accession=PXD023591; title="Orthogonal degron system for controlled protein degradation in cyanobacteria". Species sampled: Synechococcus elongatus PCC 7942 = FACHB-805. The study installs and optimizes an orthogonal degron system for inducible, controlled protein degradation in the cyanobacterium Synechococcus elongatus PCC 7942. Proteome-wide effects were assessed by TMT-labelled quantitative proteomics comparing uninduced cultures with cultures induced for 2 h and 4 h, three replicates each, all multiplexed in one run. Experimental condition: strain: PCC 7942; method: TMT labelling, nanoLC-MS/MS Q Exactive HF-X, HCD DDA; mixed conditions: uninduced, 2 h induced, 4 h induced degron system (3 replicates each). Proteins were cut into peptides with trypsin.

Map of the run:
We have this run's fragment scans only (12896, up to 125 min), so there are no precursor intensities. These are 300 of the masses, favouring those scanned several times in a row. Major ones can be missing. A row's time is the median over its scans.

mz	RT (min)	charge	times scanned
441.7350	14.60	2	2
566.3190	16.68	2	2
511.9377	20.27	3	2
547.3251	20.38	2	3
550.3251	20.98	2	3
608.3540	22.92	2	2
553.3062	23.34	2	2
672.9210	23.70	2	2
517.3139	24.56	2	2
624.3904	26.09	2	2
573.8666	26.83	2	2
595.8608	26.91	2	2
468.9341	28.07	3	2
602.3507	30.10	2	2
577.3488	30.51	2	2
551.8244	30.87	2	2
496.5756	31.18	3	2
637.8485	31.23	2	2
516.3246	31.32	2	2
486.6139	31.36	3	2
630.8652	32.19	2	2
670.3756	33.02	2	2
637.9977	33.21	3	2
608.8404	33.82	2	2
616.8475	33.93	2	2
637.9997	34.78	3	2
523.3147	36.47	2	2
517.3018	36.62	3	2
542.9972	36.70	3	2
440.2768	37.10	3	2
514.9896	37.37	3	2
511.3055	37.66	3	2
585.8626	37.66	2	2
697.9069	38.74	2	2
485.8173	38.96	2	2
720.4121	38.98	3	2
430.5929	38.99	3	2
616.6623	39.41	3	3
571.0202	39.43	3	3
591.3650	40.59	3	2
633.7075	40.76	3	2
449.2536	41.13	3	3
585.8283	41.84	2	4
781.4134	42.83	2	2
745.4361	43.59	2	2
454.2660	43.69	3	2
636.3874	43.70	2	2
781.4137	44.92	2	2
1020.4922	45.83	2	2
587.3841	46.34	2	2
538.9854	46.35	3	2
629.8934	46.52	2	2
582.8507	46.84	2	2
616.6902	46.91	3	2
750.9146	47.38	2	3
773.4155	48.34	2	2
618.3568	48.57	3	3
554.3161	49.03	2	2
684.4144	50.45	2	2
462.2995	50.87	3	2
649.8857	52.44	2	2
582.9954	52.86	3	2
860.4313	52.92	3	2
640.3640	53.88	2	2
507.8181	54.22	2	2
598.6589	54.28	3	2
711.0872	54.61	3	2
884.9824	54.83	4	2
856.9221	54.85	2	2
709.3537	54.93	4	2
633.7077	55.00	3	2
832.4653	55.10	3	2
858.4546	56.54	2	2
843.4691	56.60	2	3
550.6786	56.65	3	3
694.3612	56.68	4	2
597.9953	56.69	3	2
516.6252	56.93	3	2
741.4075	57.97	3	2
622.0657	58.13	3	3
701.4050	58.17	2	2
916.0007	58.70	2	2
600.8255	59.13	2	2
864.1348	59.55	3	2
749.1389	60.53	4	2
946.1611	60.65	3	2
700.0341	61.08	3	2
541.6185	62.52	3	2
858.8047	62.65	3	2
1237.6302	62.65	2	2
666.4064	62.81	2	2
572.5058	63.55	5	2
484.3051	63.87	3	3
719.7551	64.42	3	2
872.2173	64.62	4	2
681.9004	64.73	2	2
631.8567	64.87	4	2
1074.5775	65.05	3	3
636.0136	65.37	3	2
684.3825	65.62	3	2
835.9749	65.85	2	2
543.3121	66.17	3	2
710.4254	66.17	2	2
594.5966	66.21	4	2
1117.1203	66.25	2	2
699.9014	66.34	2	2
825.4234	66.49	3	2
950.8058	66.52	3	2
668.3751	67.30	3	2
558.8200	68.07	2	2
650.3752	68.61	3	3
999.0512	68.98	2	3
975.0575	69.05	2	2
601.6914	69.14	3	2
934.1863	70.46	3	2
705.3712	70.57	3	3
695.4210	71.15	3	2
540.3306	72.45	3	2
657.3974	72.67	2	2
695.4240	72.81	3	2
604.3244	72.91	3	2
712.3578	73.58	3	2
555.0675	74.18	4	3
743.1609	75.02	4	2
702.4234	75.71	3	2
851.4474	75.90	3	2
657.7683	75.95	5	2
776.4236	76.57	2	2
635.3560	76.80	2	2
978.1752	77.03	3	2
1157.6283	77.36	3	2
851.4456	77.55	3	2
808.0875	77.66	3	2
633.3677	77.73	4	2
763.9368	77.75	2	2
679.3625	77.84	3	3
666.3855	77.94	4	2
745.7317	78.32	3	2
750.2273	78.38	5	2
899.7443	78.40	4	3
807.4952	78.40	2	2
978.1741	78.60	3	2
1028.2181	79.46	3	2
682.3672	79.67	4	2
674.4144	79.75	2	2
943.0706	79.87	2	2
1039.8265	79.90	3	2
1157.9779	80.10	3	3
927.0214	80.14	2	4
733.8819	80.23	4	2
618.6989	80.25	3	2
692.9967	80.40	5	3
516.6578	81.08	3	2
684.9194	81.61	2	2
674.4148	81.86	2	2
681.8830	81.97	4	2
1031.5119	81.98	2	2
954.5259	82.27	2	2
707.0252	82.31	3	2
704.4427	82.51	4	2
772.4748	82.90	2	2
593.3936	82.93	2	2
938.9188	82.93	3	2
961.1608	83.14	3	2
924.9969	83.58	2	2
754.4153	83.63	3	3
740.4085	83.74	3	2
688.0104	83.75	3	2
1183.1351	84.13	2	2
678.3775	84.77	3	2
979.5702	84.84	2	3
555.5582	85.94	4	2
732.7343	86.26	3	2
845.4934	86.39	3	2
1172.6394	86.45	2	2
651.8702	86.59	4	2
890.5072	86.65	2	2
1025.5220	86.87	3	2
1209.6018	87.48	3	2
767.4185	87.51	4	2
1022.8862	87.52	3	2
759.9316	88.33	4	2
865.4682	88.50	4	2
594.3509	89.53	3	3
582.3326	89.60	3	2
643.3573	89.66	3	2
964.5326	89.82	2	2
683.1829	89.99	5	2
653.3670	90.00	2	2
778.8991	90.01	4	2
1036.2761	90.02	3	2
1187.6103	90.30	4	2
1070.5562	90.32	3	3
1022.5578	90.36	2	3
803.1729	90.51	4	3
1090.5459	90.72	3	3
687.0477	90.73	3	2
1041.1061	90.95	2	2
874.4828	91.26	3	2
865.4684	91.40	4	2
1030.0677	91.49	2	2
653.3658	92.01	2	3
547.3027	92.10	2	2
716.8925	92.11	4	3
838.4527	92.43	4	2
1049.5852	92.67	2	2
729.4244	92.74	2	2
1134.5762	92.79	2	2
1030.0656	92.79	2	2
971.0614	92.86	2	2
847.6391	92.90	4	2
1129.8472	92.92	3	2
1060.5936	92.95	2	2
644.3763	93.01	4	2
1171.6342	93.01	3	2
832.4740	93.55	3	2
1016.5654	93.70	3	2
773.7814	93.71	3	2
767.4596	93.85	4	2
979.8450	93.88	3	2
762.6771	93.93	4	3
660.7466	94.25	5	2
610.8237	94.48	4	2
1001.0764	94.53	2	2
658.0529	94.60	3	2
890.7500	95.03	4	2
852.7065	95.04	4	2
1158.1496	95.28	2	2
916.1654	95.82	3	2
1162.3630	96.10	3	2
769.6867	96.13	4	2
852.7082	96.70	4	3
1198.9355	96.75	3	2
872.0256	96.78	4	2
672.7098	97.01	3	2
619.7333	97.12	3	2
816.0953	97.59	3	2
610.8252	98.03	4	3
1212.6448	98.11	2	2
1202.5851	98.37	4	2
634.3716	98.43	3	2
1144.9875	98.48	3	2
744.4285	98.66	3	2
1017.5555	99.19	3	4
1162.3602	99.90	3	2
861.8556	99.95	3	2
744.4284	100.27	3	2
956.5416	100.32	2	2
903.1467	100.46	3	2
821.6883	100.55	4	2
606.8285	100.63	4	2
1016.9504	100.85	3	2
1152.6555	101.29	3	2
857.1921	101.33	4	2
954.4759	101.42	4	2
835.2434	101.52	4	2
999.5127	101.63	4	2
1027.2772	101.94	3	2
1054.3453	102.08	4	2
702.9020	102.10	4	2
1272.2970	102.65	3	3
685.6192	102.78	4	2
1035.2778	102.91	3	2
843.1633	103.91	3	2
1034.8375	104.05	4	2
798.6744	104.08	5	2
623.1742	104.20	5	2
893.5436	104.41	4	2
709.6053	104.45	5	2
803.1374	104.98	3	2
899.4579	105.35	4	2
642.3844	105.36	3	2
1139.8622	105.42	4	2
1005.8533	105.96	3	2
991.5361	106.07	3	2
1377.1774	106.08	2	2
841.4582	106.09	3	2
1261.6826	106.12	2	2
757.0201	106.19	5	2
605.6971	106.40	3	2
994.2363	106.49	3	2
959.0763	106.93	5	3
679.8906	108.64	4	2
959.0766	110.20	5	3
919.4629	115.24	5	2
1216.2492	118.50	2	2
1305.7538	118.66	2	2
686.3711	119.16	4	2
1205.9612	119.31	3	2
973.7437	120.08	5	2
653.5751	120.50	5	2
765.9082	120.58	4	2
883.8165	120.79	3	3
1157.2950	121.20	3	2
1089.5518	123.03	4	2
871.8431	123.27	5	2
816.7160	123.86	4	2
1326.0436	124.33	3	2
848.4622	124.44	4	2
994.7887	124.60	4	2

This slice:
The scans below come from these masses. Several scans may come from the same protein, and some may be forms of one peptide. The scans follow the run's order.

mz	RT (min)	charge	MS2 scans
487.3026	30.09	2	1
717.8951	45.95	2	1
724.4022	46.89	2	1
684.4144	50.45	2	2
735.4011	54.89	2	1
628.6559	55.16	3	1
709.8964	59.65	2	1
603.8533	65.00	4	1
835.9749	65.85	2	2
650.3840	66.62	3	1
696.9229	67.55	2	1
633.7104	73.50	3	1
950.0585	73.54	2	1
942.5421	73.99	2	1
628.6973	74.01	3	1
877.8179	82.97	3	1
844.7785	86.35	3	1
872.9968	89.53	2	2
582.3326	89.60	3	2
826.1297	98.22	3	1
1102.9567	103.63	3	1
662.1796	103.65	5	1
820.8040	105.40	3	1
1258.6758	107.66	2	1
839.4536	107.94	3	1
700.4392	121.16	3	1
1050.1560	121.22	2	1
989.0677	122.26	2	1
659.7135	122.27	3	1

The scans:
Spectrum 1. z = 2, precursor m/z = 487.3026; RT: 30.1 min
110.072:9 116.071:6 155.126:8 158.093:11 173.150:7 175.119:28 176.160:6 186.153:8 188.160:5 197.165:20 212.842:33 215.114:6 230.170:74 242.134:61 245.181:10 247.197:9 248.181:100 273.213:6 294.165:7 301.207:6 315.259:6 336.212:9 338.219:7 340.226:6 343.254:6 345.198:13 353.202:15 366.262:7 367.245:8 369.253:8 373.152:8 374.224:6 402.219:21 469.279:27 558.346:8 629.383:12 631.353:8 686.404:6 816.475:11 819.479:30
Hits:
- (tmt)-LSQAIGR - 90%
From: Flavoprotein (Synpcc7942_1809, Q31M80)
Fragment matches: 158.093 -> y1-NH3 | 175.119 -> y1 | 215.114 -> y2-NH3 | 230.170 -> tag ion | 315.259 -> a1 | 343.254 -> b1 | 558.346 -> b3 | 629.383 -> b4 | 631.353 -> y6

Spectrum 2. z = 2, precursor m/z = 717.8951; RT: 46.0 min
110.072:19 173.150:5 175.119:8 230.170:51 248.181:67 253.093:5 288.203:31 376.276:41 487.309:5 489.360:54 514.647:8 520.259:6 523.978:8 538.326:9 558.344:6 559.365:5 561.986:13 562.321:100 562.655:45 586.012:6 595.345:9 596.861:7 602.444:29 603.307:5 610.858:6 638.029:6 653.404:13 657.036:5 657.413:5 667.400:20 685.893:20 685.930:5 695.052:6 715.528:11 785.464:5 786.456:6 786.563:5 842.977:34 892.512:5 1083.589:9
Hits:
- (tmt)-TGVAVEM(ox)VDLR - 90%
From: Flavoprotein (Synpcc7942_1809, Q31M80)
Fragment matches: 175.119 -> y1 | 230.170 -> tag ion | 288.203 -> y2 | 487.309 -> b3 | 558.344 -> b4 | 657.413 -> b5 | 685.893 -> precursor-CH4SO 2+ | 786.456 -> b6 | 1083.589 -> b9-CH4SO

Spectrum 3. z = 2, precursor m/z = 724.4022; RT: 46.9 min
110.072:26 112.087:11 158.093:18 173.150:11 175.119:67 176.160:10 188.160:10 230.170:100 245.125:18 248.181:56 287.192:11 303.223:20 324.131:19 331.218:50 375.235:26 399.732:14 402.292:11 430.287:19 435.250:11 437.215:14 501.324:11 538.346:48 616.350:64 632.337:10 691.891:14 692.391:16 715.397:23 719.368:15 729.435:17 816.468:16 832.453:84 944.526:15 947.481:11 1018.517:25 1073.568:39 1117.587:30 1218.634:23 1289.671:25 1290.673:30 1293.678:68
Hits:
- (tmt)-TVADLSAGEISR - 99%
From: YbjN domain-containing protein (Synpcc7942_1412, Q31NC7)
Fragment matches: 112.087 -> Imm-R-NH3 | 158.093 -> y1-NH3 | 175.119 -> y1 | 230.170 -> tag ion | 245.125 -> y2-NH3 | 303.223 -> a1 | 331.218 -> b1 | 375.235 -> y3 | 402.292 -> a2 | 430.287 -> b2 | 501.324 -> b3 | 616.350 -> b4 | 632.337 -> y6 | 715.397 -> precursor-H2O 2+ | 719.368 -> y7 | 729.435 -> b5 | 816.468 -> b6 | 832.453 -> y8 | 944.526 -> b8 | 947.481 -> y9 | 1018.517 -> y10 | 1073.568 -> b9 | 1117.587 -> y11

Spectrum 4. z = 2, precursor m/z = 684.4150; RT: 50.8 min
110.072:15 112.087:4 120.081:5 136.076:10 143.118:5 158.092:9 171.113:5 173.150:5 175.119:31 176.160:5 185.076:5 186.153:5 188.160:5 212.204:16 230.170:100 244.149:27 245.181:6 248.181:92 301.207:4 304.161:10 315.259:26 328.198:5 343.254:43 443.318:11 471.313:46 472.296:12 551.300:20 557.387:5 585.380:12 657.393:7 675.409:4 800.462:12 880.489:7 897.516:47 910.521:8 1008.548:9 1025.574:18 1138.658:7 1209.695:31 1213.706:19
Hits:
- (tmt)-IQPPSTGIGLR - 99%
From: 3-phosphoshikimate 1-carboxyvinyltransferase (aroA, Q31RQ5)
Fragment matches: 112.087 -> Imm-R-NH3 | 158.092 -> y1-NH3 | 175.119 -> y1 | 230.170 -> tag ion | 315.259 -> a1 | 328.198 -> y3-NH3 | 343.254 -> b1 | 443.318 -> a2 | 471.313 -> b2 | 675.409 -> precursor-H2O 2+ | 800.462 -> y8 | 880.489 -> y9-NH3 | 897.516 -> y9 | 910.521 -> b7 | 1008.548 -> y10-NH3 | 1025.574 -> y10

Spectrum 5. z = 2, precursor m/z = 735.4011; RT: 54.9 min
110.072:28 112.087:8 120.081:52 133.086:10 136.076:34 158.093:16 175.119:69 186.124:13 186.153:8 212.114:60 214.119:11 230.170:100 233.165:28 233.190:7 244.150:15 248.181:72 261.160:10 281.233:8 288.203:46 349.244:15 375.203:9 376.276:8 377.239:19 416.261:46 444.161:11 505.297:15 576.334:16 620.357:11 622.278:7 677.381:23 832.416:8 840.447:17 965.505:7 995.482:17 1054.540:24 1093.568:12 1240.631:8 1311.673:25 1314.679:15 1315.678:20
Hits:
- (tmt)-FQATYVDQLR - 99%
From: Flavoprotein (Synpcc7942_1809, Q31M80)
Fragment matches: 112.087 -> Imm-R-NH3 | 120.081 -> Imm-F | 136.076 -> Imm-Y | 158.093 -> y1-NH3 | 175.119 -> y1 | 230.170 -> tag ion | 288.203 -> y2 | 349.244 -> a1 | 377.239 -> b1 | 416.261 -> y3 | 505.297 -> b2 | 576.334 -> b3 | 677.381 -> b4 | 840.447 -> b5 | 965.505 -> y8 | 1054.540 -> b7 | 1093.568 -> y9

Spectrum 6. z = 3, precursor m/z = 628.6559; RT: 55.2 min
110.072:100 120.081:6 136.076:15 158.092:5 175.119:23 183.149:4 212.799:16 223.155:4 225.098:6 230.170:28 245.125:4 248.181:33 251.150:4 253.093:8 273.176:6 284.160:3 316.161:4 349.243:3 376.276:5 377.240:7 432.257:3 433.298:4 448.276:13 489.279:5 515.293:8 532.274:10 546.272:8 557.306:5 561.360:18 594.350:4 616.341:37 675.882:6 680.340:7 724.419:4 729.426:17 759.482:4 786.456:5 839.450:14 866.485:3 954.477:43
Hits:
- (tmt)-FALYDDHITM(ox)VASR - 99%
From: YbjN domain-containing protein (Synpcc7942_1412, Q31NC7)
Fragment matches: 110.072 -> Imm-H | 120.081 -> Imm-F | 136.076 -> Imm-Y | 158.092 -> y1-NH3 | 175.119 -> y1 | 223.155 -> int HI-CO | 225.098 -> int DH-CO | 230.170 -> tag ion | 245.125 -> y2-NH3 | 251.150 -> int HI | 253.093 -> int DH | 316.161 -> y3-NH3 | 349.243 -> a1 | 377.240 -> b1 | 432.257 -> y4 | 448.276 -> b2 | 515.293 -> y5-CH4SO | 546.272 -> b7 2+ | 561.360 -> b3 | 616.341 -> y6-CH4SO | 680.340 -> y6 | 724.419 -> b4 | 729.426 -> y7-CH4SO | 839.450 -> b5 | 866.485 -> y8-CH4SO | 954.477 -> b6

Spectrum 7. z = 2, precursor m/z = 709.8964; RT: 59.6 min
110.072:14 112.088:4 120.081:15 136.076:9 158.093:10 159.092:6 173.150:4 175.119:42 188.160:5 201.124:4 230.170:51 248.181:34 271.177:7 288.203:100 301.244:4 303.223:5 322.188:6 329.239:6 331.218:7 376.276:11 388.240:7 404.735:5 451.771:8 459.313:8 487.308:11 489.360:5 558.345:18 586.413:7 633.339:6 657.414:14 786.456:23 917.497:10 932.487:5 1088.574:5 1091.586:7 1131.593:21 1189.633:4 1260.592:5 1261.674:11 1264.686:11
Relative to scan 2, this peptide measures about 16.00 Da lighter. Shared peaks include scan 2's b3, b4, b5, b6, y1 and y2.
Hits:
- (tmt)-TGVAVEMVDLR - 99%
From: Flavoprotein (Synpcc7942_1809, Q31M80)
Fragment matches: 112.088 -> Imm-R-NH3 | 158.093 -> y1-NH3 | 175.119 -> y1 | 230.170 -> tag ion | 271.177 -> y2-NH3 | 288.203 -> y2 | 303.223 -> a1 | 331.218 -> b1 | 388.240 -> b2 | 459.313 -> a3 | 487.308 -> b3 | 558.345 -> b4 | 633.339 -> y5 | 657.414 -> b5 | 786.456 -> b6 | 917.497 -> b7 | 932.487 -> y8 | 1088.574 -> y10 | 1131.593 -> b9

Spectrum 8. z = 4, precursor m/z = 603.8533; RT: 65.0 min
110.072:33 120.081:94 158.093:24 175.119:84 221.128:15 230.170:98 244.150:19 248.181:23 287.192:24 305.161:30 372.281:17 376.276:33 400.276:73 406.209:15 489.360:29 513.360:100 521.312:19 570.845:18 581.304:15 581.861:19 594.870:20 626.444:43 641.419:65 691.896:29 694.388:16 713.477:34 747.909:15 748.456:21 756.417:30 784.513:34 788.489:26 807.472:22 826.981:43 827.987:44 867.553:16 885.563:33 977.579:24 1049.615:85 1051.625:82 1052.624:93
Hits:
- (tmt)-VALQFLENQVHRPFQK(tmt) - 99%
From: Flavoprotein (Synpcc7942_1809, Q31M80)
Fragment matches: 110.072 -> Imm-H | 120.081 -> Imm-F | 230.170 -> tag ion | 372.281 -> a2 | 376.276 -> y1 | 400.276 -> b2 | 513.360 -> b3 | 521.312 -> y6 2+ | 570.845 -> y7 2+ | 641.419 -> b4 | 691.896 -> y9 2+ | 747.909 -> y10-NH3 2+ | 748.456 -> y4 | 756.417 -> y10 2+ | 788.489 -> b5
Apparently also in the isolation window: (tmt)-GLLLSATFR [z=2] - 175.119 -> y1 | 581.304 -> y5 | 626.444 -> b4 | 694.388 -> y6 | 713.477 -> b5 | 784.513 -> b6 | 807.472 -> y7 | 885.563 -> b7

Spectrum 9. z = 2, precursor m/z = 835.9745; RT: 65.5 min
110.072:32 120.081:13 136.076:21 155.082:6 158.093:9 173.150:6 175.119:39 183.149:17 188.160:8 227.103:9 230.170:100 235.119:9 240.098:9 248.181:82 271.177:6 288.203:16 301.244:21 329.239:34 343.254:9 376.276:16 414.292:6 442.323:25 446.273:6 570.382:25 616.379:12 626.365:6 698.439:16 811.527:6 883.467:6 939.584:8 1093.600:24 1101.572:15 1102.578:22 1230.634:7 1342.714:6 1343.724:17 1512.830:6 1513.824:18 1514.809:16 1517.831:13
Hits:
- (tmt)-VIQPLSQMGAEIR - 90%
From: 3-phosphoshikimate 1-carboxyvinyltransferase (aroA, Q31RQ5)
Fragment matches: 158.093 -> y1-NH3 | 175.119 -> y1 | 230.170 -> tag ion | 271.177 -> y2-NH3 | 288.203 -> y2 | 301.244 -> a1 | 329.239 -> b1 | 442.323 -> b2 | 570.382 -> b3 | 1101.572 -> y10 | 1342.714 -> y12

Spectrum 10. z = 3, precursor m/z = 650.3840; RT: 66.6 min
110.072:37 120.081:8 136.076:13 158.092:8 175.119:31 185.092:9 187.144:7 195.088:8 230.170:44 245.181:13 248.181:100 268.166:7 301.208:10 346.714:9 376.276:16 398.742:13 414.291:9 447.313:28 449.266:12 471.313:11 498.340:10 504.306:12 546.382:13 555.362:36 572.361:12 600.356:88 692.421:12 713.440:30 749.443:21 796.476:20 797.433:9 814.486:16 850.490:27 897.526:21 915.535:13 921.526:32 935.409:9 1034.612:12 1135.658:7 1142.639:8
Hits:
- (tmt)-ALGEITTIATGHGPLLR - 99%
From: Flavoprotein (Synpcc7942_1809, Q31M80)
Fragment matches: 110.072 -> Imm-H | 158.092 -> y1-NH3 | 175.119 -> y1 | 195.088 -> int GH | 230.170 -> tag ion | 268.166 -> int GPL | 301.208 -> b1 | 346.714 -> y6 2+ | 414.291 -> b2 | 471.313 -> b3 | 498.340 -> y4 | 555.362 -> y5 | 572.361 -> a4 | 600.356 -> b4 | 692.421 -> y6 | 713.440 -> b5 | 749.443 -> y7 | 796.476 -> b6-H2O | 814.486 -> b6 | 850.490 -> y8 | 897.526 -> b7-H2O | 915.535 -> b7 | 921.526 -> y9 | 1034.612 -> y10 | 1135.658 -> y11

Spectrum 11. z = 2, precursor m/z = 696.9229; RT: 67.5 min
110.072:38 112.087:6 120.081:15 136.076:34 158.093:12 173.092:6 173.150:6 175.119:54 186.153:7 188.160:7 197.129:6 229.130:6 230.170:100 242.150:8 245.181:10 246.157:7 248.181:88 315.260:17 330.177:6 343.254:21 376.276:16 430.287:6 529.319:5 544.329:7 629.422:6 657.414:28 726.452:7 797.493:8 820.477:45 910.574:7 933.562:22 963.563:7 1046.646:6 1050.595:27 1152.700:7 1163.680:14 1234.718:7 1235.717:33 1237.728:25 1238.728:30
Hits:
- (tmt)-LSGGLYIITAR - 99%
From: Flavoprotein (Synpcc7942_1809, Q31M80)
Fragment matches: 112.087 -> Imm-R-NH3 | 136.076 -> Imm-Y | 158.093 -> y1-NH3 | 175.119 -> y1 | 229.130 -> y2-NH3 | 230.170 -> tag ion | 246.157 -> y2 | 315.260 -> a1 | 330.177 -> y3-NH3 | 343.254 -> b1 | 430.287 -> b2 | 544.329 -> b4 | 629.422 -> a5 | 657.414 -> b5 | 820.477 -> b6 | 933.562 -> b7 | 963.563 -> y9 | 1046.646 -> b8 | 1050.595 -> y10

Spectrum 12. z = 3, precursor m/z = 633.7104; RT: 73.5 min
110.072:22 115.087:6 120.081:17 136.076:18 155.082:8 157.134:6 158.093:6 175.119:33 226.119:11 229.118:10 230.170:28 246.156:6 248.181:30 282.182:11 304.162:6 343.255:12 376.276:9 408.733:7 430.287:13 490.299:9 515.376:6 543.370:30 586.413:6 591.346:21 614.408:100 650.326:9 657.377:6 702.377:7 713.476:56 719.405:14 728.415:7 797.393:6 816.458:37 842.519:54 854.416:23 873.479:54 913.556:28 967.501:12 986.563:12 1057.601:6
Hits:
- (tmt)-LSLAVEAIGPQTTTIR - 99%
From: Flavoprotein (Synpcc7942_1809, Q31M80)
Fragment matches: 155.082 -> int GP | 158.093 -> y1-NH3 | 175.119 -> y1 | 226.119 -> int PQ | 229.118 -> int VE | 230.170 -> tag ion | 343.255 -> b1 | 408.733 -> y7 2+ | 430.287 -> b2 | 490.299 -> y4 | 515.376 -> a3 | 543.370 -> b3 | 586.413 -> a4 | 591.346 -> y5 | 614.408 -> b4 | 702.377 -> y6-NH3 | 713.476 -> b5 | 719.405 -> y6 | 816.458 -> y7 | 842.519 -> b6 | 873.479 -> y8 | 913.556 -> b7 | 986.563 -> y9 | 1057.601 -> y10

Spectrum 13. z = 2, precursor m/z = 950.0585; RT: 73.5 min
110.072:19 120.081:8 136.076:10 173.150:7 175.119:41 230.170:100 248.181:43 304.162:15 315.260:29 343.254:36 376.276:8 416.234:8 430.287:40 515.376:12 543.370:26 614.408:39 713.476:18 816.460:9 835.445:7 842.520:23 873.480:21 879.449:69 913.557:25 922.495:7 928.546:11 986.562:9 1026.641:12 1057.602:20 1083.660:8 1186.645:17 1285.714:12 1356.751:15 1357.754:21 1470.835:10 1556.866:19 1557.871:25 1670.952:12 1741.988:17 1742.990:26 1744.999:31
Same neutral mass as scan 12, in a different charge state and at about the same time. Recurring here: scan 12's b5, b6, b7, y1, y7, y8, y9 and y10.
Hits:
- (tmt)-LSLAVEAIGPQTTTIR - 99%
From: Flavoprotein (Synpcc7942_1809, Q31M80)
Fragment matches: 175.119 -> y1 | 230.170 -> tag ion | 315.260 -> a1 | 343.254 -> b1 | 430.287 -> b2 | 515.376 -> a3 | 543.370 -> b3 | 614.408 -> b4 | 713.476 -> b5 | 816.460 -> y7 | 842.520 -> b6 | 873.480 -> y8 | 913.557 -> b7 | 986.562 -> y9 | 1026.641 -> b8 | 1057.602 -> y10 | 1083.660 -> b9 | 1186.645 -> y11 | 1285.714 -> y12 | 1356.751 -> y13 | 1357.754 -> y13 isotope | 1556.866 -> y15 | 1557.871 -> y15 isotope

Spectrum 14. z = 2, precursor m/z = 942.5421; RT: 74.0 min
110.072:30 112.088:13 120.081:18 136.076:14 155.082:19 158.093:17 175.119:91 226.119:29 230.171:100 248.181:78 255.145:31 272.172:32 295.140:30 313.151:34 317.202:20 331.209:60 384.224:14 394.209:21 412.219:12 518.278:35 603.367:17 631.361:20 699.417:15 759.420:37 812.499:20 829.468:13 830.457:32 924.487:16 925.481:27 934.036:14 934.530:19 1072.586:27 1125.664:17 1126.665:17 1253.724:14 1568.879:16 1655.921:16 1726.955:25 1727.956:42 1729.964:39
Hits:
- (tmt)-SSNLQAIEIGGSLIPR - 99%
From: 3-phosphoshikimate 1-carboxyvinyltransferase (aroA, Q31RQ5)
Fragment matches: 112.088 -> Imm-R-NH3 | 158.093 -> y1-NH3 | 175.119 -> y1 | 230.171 -> tag ion | 255.145 -> y2-NH3 | 272.172 -> y2 | 317.202 -> b1 | 518.278 -> b3 | 603.367 -> a4 | 631.361 -> b4 | 699.417 -> y7 | 759.420 -> b5 | 812.499 -> y8 | 830.457 -> b6 | 934.036 -> precursor-NH3 2+ | 934.530 -> precursor-NH3 2+ isotope | 1072.586 -> b8 | 1125.664 -> y11 | 1126.665 -> y11 isotope | 1253.724 -> y12

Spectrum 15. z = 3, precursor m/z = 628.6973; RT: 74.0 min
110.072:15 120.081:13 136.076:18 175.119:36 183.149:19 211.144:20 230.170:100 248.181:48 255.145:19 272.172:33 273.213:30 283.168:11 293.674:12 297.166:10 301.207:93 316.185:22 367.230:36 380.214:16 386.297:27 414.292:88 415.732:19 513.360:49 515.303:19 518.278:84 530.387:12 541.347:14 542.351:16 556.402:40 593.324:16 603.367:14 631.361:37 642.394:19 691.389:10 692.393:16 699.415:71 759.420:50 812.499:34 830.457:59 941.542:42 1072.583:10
Same neutral mass as scan 14, at another charge and at about the same time. The peaks in common include scan 14's b4, b5, b6, b8, y1, y2, y7 and y8.
Hits:
- (tmt)-SSNLQAIEIGGSLIPR - 99%
From: 3-phosphoshikimate 1-carboxyvinyltransferase (aroA, Q31RQ5)
Fragment matches: 175.119 -> y1 | 230.170 -> tag ion | 255.145 -> y2-NH3 | 272.172 -> y2 | 518.278 -> b3 | 603.367 -> a4 | 631.361 -> b4 | 642.394 -> y6 | 699.415 -> y7 | 759.420 -> b5 | 812.499 -> y8 | 830.457 -> b6 | 941.542 -> y9 | 1072.583 -> b8

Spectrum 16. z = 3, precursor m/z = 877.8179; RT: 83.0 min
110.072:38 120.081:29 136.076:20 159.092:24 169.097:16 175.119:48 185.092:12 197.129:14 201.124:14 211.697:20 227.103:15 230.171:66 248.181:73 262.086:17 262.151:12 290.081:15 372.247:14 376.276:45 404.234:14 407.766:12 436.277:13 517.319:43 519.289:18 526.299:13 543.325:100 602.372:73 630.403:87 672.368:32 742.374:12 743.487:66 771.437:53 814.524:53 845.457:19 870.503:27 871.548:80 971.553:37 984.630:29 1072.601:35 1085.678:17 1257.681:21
Hits:
- (tmt)-SSILLAGLTC(cam)EGQTTVVEPALSR - 99%
From: 3-phosphoshikimate 1-carboxyvinyltransferase (aroA, Q31RQ5)
Fragment matches: 169.097 -> int PA | 175.119 -> y1 | 201.124 -> int SI | 227.103 -> int EP | 230.171 -> tag ion | 262.086 -> int TC(cam) | 262.151 -> y2 | 290.081 -> int C(cam)E | 404.234 -> b2 | 517.319 -> b3 | 526.299 -> y5-NH3 | 543.325 -> y5 | 630.403 -> b4 | 672.368 -> y6 | 743.487 -> b5 | 771.437 -> y7 | 814.524 -> b6 | 870.503 -> y8 | 871.548 -> b7 | 971.553 -> y9 | 984.630 -> b8 | 1072.601 -> y10 | 1085.678 -> b9 | 1257.681 -> y12

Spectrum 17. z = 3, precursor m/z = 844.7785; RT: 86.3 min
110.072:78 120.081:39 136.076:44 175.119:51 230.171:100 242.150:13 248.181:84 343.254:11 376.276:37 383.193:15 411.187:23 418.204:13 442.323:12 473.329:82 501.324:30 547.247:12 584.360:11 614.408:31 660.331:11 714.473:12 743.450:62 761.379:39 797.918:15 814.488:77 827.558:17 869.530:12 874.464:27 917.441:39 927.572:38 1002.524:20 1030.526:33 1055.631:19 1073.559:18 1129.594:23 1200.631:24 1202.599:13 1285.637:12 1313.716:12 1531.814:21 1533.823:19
Hits:
- (tmt)-TGILEALQQM(ox)EAQITLENER - 99%
From: 3-phosphoshikimate 1-carboxyvinyltransferase (aroA, Q31RQ5)
Fragment matches: 175.119 -> y1 | 230.171 -> tag ion | 242.150 -> int LQ | 418.204 -> y3 | 473.329 -> a3 | 501.324 -> b3 | 547.247 -> y4 | 614.408 -> b4 | 660.331 -> y5 | 743.450 -> b5 | 761.379 -> y6 | 814.488 -> b6 | 874.464 -> y7 | 927.572 -> b7 | 1002.524 -> y8 | 1055.631 -> b8 | 1073.559 -> y9 | 1202.599 -> y10 | 1285.637 -> y11-CH4SO
Apparently also in the isolation window: (tmt)-NLTEDDLVAISGHILLQPK(tmt) [z=3] - 376.276 -> y1 | 714.473 -> y4 | 827.558 -> y5 | 917.441 -> b6 | 1030.526 -> b7 | 1129.594 -> b8 | 1200.631 -> b9 | 1313.716 -> b10

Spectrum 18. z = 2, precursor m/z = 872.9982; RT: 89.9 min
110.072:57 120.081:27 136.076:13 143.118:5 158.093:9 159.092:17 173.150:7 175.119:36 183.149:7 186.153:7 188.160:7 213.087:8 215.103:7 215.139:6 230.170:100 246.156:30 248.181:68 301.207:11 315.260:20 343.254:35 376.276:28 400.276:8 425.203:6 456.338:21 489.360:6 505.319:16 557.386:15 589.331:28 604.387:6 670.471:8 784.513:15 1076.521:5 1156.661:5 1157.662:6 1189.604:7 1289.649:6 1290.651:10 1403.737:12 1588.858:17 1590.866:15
Hits:
- (tmt)-LLTLNWADTLEAR - 99%
From: YbjN domain-containing protein (Synpcc7942_1412, Q31NC7)
Fragment matches: 158.093 -> y1-NH3 | 159.092 -> Imm-W | 175.119 -> y1 | 230.170 -> tag ion | 246.156 -> y2 | 315.260 -> a1 | 343.254 -> b1 | 456.338 -> b2 | 557.386 -> b3 | 589.331 -> y5 | 670.471 -> b4 | 784.513 -> b5 | 1156.661 -> b8 | 1157.662 -> b8 isotope | 1289.649 -> y11

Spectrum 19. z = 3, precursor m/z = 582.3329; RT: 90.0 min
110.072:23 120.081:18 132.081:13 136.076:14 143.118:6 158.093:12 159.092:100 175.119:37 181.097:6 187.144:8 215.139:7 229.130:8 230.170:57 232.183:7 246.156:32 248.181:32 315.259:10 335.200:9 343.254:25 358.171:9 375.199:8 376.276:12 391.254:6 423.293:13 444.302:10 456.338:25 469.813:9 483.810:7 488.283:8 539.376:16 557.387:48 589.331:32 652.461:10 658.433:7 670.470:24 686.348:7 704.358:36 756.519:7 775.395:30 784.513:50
The same neutral mass as scan 18, in a different charge state and at about the same time. The peaks in common include scan 18's b1, b2, b3, b4, b5, y1, y2 and y5.
Hits:
- (tmt)-LLTLNWADTLEAR - 99%
From: YbjN domain-containing protein (Synpcc7942_1412, Q31NC7)
Fragment matches: 158.093 -> y1-NH3 | 159.092 -> Imm-W | 175.119 -> y1 | 187.144 -> int LT-CO | 215.139 -> int LT | 229.130 -> y2-NH3 | 230.170 -> tag ion | 246.156 -> y2 | 315.259 -> a1 | 343.254 -> b1 | 358.171 -> y3-NH3 | 375.199 -> y3 | 456.338 -> b2 | 488.283 -> y4 | 539.376 -> b3-H2O | 557.387 -> b3 | 589.331 -> y5 | 652.461 -> b4-H2O | 670.470 -> b4 | 686.348 -> y6-H2O | 704.358 -> y6 | 756.519 -> a5 | 775.395 -> y7 | 784.513 -> b5

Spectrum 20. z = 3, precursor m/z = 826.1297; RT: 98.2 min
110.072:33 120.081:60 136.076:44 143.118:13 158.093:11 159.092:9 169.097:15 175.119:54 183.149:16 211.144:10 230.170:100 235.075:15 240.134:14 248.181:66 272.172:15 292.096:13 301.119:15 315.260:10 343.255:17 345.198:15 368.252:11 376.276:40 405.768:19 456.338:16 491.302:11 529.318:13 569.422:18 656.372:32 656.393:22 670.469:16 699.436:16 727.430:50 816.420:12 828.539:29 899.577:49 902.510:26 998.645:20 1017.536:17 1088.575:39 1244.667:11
Hits:
- (tmt)-LLLTTGAVSM(ox)GVADFVPAALER - 99%
From: Molybdopterin molybdenumtransferase (moeA, Q56207)
Fragment matches: 120.081 -> Imm-F | 158.093 -> y1-NH3 | 169.097 -> int PA | 175.119 -> y1 | 230.170 -> tag ion | 235.075 -> int SM(ox) | 240.134 -> int PAA | 292.096 -> int SM(ox)G | 315.260 -> a1 | 343.255 -> b1 | 456.338 -> b2 | 569.422 -> b3 | 656.372 -> y6 | 670.469 -> b4 | 828.539 -> b6 | 899.577 -> b7 | 902.510 -> y8 | 998.645 -> b8 | 1017.536 -> y9 | 1088.575 -> y10 | 1244.667 -> y12

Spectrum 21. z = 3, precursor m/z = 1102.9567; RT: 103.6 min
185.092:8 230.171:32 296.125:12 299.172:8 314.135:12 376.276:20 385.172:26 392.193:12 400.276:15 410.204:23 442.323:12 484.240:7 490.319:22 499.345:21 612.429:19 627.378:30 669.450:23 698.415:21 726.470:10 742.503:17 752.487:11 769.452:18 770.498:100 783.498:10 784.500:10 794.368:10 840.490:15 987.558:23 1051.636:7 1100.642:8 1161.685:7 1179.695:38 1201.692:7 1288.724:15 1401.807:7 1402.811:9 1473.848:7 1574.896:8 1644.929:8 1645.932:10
Hits:
- (tmt)-GIVLGTPPSQPSEAVATALSTIFAAAHNK(tmt) - 99%
From: Flavoprotein (Synpcc7942_1809, Q31M80)
Fragment matches: 185.092 -> int PS | 230.171 -> tag ion | 296.125 -> int PSE-H2O | 314.135 -> int PSE | 376.276 -> y1 | 385.172 -> int PSEA | 400.276 -> b2 | 410.204 -> int PPSQ | 484.240 -> int PSEAV | 490.319 -> y2 | 499.345 -> b3 | 612.429 -> b4 | 627.378 -> y3 | 669.450 -> b5 | 698.415 -> y4 | 742.503 -> a6 | 752.487 -> b6-H2O | 769.452 -> y5 | 770.498 -> b6 | 840.490 -> y6 | 987.558 -> y7 | 1051.636 -> b9 | 1100.642 -> y8 | 1161.685 -> b10-H2O | 1179.695 -> b10 | 1201.692 -> y9 | 1288.724 -> y10 | 1401.807 -> y11 | 1402.811 -> y11 isotope | 1644.929 -> y14 | 1645.932 -> y14 isotope

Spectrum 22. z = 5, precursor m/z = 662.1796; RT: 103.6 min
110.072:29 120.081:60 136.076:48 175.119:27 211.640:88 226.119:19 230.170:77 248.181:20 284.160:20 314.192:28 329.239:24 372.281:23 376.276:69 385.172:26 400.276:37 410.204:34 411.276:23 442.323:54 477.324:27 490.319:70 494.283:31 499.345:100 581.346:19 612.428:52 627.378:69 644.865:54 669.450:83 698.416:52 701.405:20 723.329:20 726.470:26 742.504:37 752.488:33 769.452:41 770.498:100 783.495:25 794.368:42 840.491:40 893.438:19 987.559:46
Same neutral mass as scan 21, in a different charge state and at about the same time. Shared peaks include that scan's b6, y1, y2, y3, y4, y5, y6 and y7.
Hits:
- (tmt)-GIVLGTPPSQPSEAVATALSTIFAAAHNK(tmt) - 99%
From: Flavoprotein (Synpcc7942_1809, Q31M80)
Fragment matches: 110.072 -> Imm-H | 120.081 -> Imm-F | 226.119 -> int QP | 230.170 -> tag ion | 314.192 -> y3 2+ | 372.281 -> a2 | 376.276 -> y1 | 385.172 -> int PSEA | 400.276 -> b2 | 410.204 -> int PPSQ | 490.319 -> y2 | 494.283 -> y7 2+ | 499.345 -> b3 | 612.428 -> b4 | 627.378 -> y3 | 644.865 -> y10 2+ | 669.450 -> b5 | 698.416 -> y4 | 701.405 -> y11 2+ | 742.504 -> a6 | 752.488 -> b6-H2O | 769.452 -> y5 | 770.498 -> b6 | 840.491 -> y6 | 987.559 -> y7

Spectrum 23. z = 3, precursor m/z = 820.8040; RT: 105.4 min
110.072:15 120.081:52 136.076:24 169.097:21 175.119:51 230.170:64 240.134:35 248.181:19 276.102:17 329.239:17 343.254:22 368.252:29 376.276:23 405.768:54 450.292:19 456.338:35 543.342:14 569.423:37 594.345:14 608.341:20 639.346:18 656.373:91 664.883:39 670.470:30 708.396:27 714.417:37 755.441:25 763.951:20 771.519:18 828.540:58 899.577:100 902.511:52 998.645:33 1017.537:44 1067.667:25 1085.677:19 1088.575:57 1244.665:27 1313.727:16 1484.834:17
Compared with scan 20, this peptide measures about 15.98 Da lighter. Recurring here: that scan's b7, b8, y1, y6, y8, y9, y10 and y12.
Hits:
- (tmt)-LLLTTGAVSMGVADFVPAALER - 90%
From: Molybdopterin molybdenumtransferase (moeA, Q56207)
Fragment matches: 120.081 -> Imm-F | 169.097 -> int PA | 175.119 -> y1 | 230.170 -> tag ion | 240.134 -> int PAA | 276.102 -> int SMG | 343.254 -> b1 | 456.338 -> b2 | 569.423 -> b3 | 639.346 -> y6-NH3 | 656.373 -> y6 | 670.470 -> b4 | 755.441 -> y7 | 771.519 -> b5 | 828.540 -> b6 | 899.577 -> b7 | 902.511 -> y8 | 998.645 -> b8 | 1017.537 -> y9 | 1067.667 -> b9-H2O | 1085.677 -> b9 | 1088.575 -> y10 | 1244.665 -> y12

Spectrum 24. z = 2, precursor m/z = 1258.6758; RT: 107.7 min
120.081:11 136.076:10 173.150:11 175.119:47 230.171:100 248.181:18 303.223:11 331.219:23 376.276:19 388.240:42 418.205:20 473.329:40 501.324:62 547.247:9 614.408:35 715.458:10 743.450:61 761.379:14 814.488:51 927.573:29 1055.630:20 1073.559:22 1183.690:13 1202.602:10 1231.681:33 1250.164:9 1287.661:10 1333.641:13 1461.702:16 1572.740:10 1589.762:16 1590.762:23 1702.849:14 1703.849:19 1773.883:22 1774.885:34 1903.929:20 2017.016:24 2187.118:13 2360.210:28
Relative to scan 17, the neutral mass is about 15.98 Da lighter. The peaks in common include scan 17's b7, b8, y1, y3, y4, y6, y9 and y10.
Hits:
- (tmt)-TGILEALQQMEAQITLENER - 90%
From: 3-phosphoshikimate 1-carboxyvinyltransferase (aroA, Q31RQ5)
Fragment matches: 175.119 -> y1 | 230.171 -> tag ion | 303.223 -> a1 | 331.219 -> b1 | 388.240 -> b2 | 418.205 -> y3 | 473.329 -> a3 | 501.324 -> b3 | 547.247 -> y4 | 614.408 -> b4 | 715.458 -> a5 | 743.450 -> b5 | 761.379 -> y6 | 814.488 -> b6 | 927.573 -> b7 | 1055.630 -> b8 | 1073.559 -> y9 | 1183.690 -> b9 | 1202.602 -> y10 | 1250.164 -> precursor-NH3 2+ | 1333.641 -> y11 | 1461.702 -> y12 | 1572.740 -> y13-NH3 | 1589.762 -> y13 | 1590.762 -> y13 isotope | 1702.849 -> y14 | 1703.849 -> y14 isotope | 1773.883 -> y15 | 1774.885 -> y15 isotope

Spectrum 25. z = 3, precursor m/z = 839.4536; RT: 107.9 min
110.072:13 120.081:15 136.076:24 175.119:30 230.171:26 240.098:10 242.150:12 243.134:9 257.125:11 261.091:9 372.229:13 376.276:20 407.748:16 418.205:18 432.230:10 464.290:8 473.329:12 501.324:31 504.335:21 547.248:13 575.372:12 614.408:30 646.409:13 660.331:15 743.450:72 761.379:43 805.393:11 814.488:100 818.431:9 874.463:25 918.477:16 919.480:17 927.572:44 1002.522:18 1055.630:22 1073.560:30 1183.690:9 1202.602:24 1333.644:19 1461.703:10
The same neutral mass as scan 24, at another charge and at about the same time. The peaks in common include scan 24's y1, y3, y4, y6, y9, y10, y11 and y12.
Hits:
- (tmt)-TGILEALQQMEAQITLENER - 90%
From: 3-phosphoshikimate 1-carboxyvinyltransferase (aroA, Q31RQ5)
Fragment matches: 175.119 -> y1 | 230.171 -> tag ion | 242.150 -> int LQ | 243.134 -> int LE | 257.125 -> int QQ | 261.091 -> int ME | 418.205 -> y3 | 473.329 -> a3 | 501.324 -> b3 | 547.248 -> y4 | 614.408 -> b4 | 660.331 -> y5 | 743.450 -> b5 | 761.379 -> y6 | 814.488 -> b6 | 874.463 -> y7 | 927.572 -> b7 | 1002.522 -> y8 | 1055.630 -> b8 | 1073.560 -> y9 | 1183.690 -> b9 | 1202.602 -> y10 | 1333.644 -> y11 | 1461.703 -> y12
Apparently also in the isolation window: (tmt)-SDPEFLYEC(cam)LEAAIAAGAK(tmt) [z=3] - 376.276 -> y1 | 432.230 -> b2 | 504.335 -> y3 | 575.372 -> y4 | 646.409 -> y5 | 805.393 -> b5 | 918.477 -> b6

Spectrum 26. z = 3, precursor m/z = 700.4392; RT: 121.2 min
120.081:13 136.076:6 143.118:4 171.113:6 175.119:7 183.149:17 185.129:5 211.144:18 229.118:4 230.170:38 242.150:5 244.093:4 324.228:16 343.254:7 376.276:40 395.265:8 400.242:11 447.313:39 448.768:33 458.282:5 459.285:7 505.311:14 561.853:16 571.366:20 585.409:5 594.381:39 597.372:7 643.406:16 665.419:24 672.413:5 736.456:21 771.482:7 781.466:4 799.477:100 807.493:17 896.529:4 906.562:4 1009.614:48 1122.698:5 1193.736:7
Hits:
- (tmt)-LIDEVPILAVAAAFAK(tmt) - 99%
From: 3-phosphoshikimate 1-carboxyvinyltransferase (aroA, Q31RQ5)
Fragment matches: 120.081 -> Imm-F | 143.118 -> int AV-CO | 171.113 -> int AV | 183.149 -> int PI-CO | 185.129 -> int LA | 211.144 -> int PI | 229.118 -> int ID | 230.170 -> tag ion | 242.150 -> int AVA | 324.228 -> int PIL | 343.254 -> b1 | 376.276 -> y1 | 395.265 -> int PILA | 447.313 -> y2 | 571.366 -> b3 | 594.381 -> y3 | 665.419 -> y4 | 736.456 -> y5 | 771.482 -> a5 | 781.466 -> b5-H2O | 799.477 -> b5 | 807.493 -> y6 | 896.529 -> b6 | 906.562 -> y7 | 1009.614 -> b7 | 1122.698 -> b8 | 1193.736 -> b9

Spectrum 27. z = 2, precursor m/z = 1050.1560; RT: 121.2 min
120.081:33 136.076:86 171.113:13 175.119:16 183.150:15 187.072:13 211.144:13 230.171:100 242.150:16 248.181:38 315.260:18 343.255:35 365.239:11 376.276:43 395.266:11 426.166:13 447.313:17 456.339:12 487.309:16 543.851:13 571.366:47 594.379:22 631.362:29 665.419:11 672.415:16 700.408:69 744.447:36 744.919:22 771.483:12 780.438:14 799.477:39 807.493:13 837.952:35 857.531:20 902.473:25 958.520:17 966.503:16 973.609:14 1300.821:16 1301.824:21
The same neutral mass as scan 26, in a different charge state and at about the same time. The peaks in common include scan 26's b1, b3, b5, y1, y2, y3, y4 and y6.
Hits:
- (tmt)-LIDEVPILAVAAAFAK(tmt) - 99%
From: 3-phosphoshikimate 1-carboxyvinyltransferase (aroA, Q31RQ5)
Fragment matches: 120.081 -> Imm-F | 230.171 -> tag ion | 242.150 -> int AVA | 315.260 -> a1 | 343.255 -> b1 | 376.276 -> y1 | 395.266 -> int PILA | 447.313 -> y2 | 456.339 -> b2 | 571.366 -> b3 | 594.379 -> y3 | 665.419 -> y4 | 672.415 -> a4 | 700.408 -> b4 | 771.483 -> a5 | 799.477 -> b5 | 807.493 -> y6 | 1300.821 -> y11 | 1301.824 -> y11 isotope

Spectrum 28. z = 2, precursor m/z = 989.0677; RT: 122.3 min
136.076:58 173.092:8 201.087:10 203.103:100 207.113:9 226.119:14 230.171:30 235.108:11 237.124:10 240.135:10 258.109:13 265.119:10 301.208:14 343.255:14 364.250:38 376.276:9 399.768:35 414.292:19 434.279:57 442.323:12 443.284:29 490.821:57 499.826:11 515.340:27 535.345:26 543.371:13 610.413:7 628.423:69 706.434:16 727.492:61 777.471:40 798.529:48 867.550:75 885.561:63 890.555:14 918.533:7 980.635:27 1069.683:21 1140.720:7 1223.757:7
Hits:
- (tmt)-AITLVASIAATYAEGLPS - 90%
From: YbjN domain-containing protein (Synpcc7942_1412, Q31NC7)
Fragment matches: 136.076 -> Imm-Y | 173.092 -> int AT | 201.087 -> int AE | 203.103 -> y2 | 207.113 -> int YA-CO | 230.171 -> tag ion | 235.108 -> int YA | 237.124 -> int TY-CO | 258.109 -> int AEG | 265.119 -> int TY | 301.208 -> b1 | 414.292 -> b2 | 515.340 -> b3 | 610.413 -> b4-H2O | 628.423 -> b4 | 727.492 -> b5 | 798.529 -> b6 | 867.550 -> b7-H2O | 885.561 -> b7 | 980.635 -> b8-H2O | 1069.683 -> b9 | 1140.720 -> b10 | 1223.757 -> b11-H2O

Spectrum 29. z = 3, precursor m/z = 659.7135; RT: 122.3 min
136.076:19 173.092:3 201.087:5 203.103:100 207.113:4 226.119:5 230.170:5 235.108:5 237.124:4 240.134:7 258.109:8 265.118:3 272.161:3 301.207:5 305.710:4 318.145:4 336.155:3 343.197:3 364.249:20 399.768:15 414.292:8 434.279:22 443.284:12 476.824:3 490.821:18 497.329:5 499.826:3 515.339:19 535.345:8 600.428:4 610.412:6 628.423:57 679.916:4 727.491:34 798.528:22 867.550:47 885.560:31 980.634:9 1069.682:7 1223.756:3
Same neutral mass as scan 28, at another charge and at about the same time. Recurring here: scan 28's b2, b3, b4, b5, b6, b7, b9 and y2.
Hits:
- (tmt)-AITLVASIAATYAEGLPS - 99%
From: YbjN domain-containing protein (Synpcc7942_1412, Q31NC7)
Fragment matches: 136.076 -> Imm-Y | 173.092 -> int AT | 201.087 -> int AE | 203.103 -> y2 | 207.113 -> int YA-CO | 230.170 -> tag ion | 235.108 -> int YA | 237.124 -> int TY-CO | 258.109 -> int AEG | 265.118 -> int TY | 272.161 -> int ASI | 301.207 -> b1 | 318.145 -> int ATY-H2O | 336.155 -> int ATY | 343.197 -> int ASIA | 414.292 -> b2 | 497.329 -> b3-H2O | 515.339 -> b3 | 600.428 -> a4 | 610.412 -> b4-H2O | 628.423 -> b4 | 727.491 -> b5 | 798.528 -> b6 | 867.550 -> b7-H2O | 885.560 -> b7 | 980.634 -> b8-H2O | 1069.682 -> b9 | 1223.756 -> b11-H2O

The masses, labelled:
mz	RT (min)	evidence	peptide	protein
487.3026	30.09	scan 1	(tmt)-LSQAIGR	Flavoprotein (Q31M80)
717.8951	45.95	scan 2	(tmt)-TGVAVEM(ox)VDLR	Flavoprotein (Q31M80)
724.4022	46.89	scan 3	(tmt)-TVADLSAGEISR	YbjN domain-containing protein (Q31NC7)
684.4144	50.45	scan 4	(tmt)-IQPPSTGIGLR	aroA
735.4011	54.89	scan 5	(tmt)-FQATYVDQLR	Flavoprotein (Q31M80)
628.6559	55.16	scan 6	(tmt)-FALYDDHITM(ox)VASR	YbjN domain-containing protein (Q31NC7)
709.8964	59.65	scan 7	(tmt)-TGVAVEMVDLR	Flavoprotein (Q31M80)
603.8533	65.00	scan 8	(tmt)-VALQFLENQVHRPFQK(tmt)	Flavoprotein (Q31M80)
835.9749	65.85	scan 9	(tmt)-VIQPLSQMGAEIR	aroA
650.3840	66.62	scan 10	(tmt)-ALGEITTIATGHGPLLR	Flavoprotein (Q31M80)
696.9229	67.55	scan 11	(tmt)-LSGGLYIITAR	Flavoprotein (Q31M80)
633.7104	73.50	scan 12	(tmt)-LSLAVEAIGPQTTTIR	Flavoprotein (Q31M80)
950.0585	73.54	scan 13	(tmt)-LSLAVEAIGPQTTTIR	Flavoprotein (Q31M80)
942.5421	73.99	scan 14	(tmt)-SSNLQAIEIGGSLIPR	aroA
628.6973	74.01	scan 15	(tmt)-SSNLQAIEIGGSLIPR	aroA
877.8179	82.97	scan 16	(tmt)-SSILLAGLTC(cam)EGQTTVVEPALSR	aroA
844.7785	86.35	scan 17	(tmt)-TGILEALQQM(ox)EAQITLENER	aroA
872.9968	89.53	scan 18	(tmt)-LLTLNWADTLEAR	YbjN domain-containing protein (Q31NC7)
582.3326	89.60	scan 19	(tmt)-LLTLNWADTLEAR	YbjN domain-containing protein (Q31NC7)
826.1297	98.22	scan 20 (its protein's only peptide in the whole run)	(tmt)-LLLTTGAVSM(ox)GVADFVPAALER	moeA (rests on one peptide)
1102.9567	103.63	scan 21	(tmt)-GIVLGTPPSQPSEAVATALSTIFAAAHNK(tmt)	Flavoprotein (Q31M80)
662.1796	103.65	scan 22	(tmt)-GIVLGTPPSQPSEAVATALSTIFAAAHNK(tmt)	Flavoprotein (Q31M80)
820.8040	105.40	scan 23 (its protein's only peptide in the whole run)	(tmt)-LLLTTGAVSMGVADFVPAALER	moeA (rests on one peptide)
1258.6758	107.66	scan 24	(tmt)-TGILEALQQMEAQITLENER	aroA
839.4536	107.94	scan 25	(tmt)-TGILEALQQMEAQITLENER	aroA
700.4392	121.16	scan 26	(tmt)-LIDEVPILAVAAAFAK(tmt)	aroA
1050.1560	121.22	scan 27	(tmt)-LIDEVPILAVAAAFAK(tmt)	aroA
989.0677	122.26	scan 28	(tmt)-AITLVASIAATYAEGLPS	YbjN domain-containing protein (Q31NC7)
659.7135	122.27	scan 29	(tmt)-AITLVASIAATYAEGLPS	YbjN domain-containing protein (Q31NC7)

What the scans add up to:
- Scans 1, 2, 5, 7, 8, 10, 11, 12, 13, 21 and 22: 8 peptides of Flavoprotein (Synpcc7942_1809, Q31M80). These scans cover residues 10-25, 66-75, 116-131, 223-239, 277-283, 288-298, 314-342 and 425-435 of its 571 residues.
- Scans 3, 6, 18, 19, 28 and 29: 4 peptides of YbjN domain-containing protein (Synpcc7942_1412, Q31NC7). These scans cover residues 93-149 of its 149 residues.
- Scans 4, 9, 14, 15, 16, 17, 24, 25, 26 and 27: 6 peptides of 3-phosphoshikimate 1-carboxyvinyltransferase (aroA, Q31RQ5). These scans cover residues 19-29, 145-157, 190-212, 284-303 and 317-348 of its 448 residues.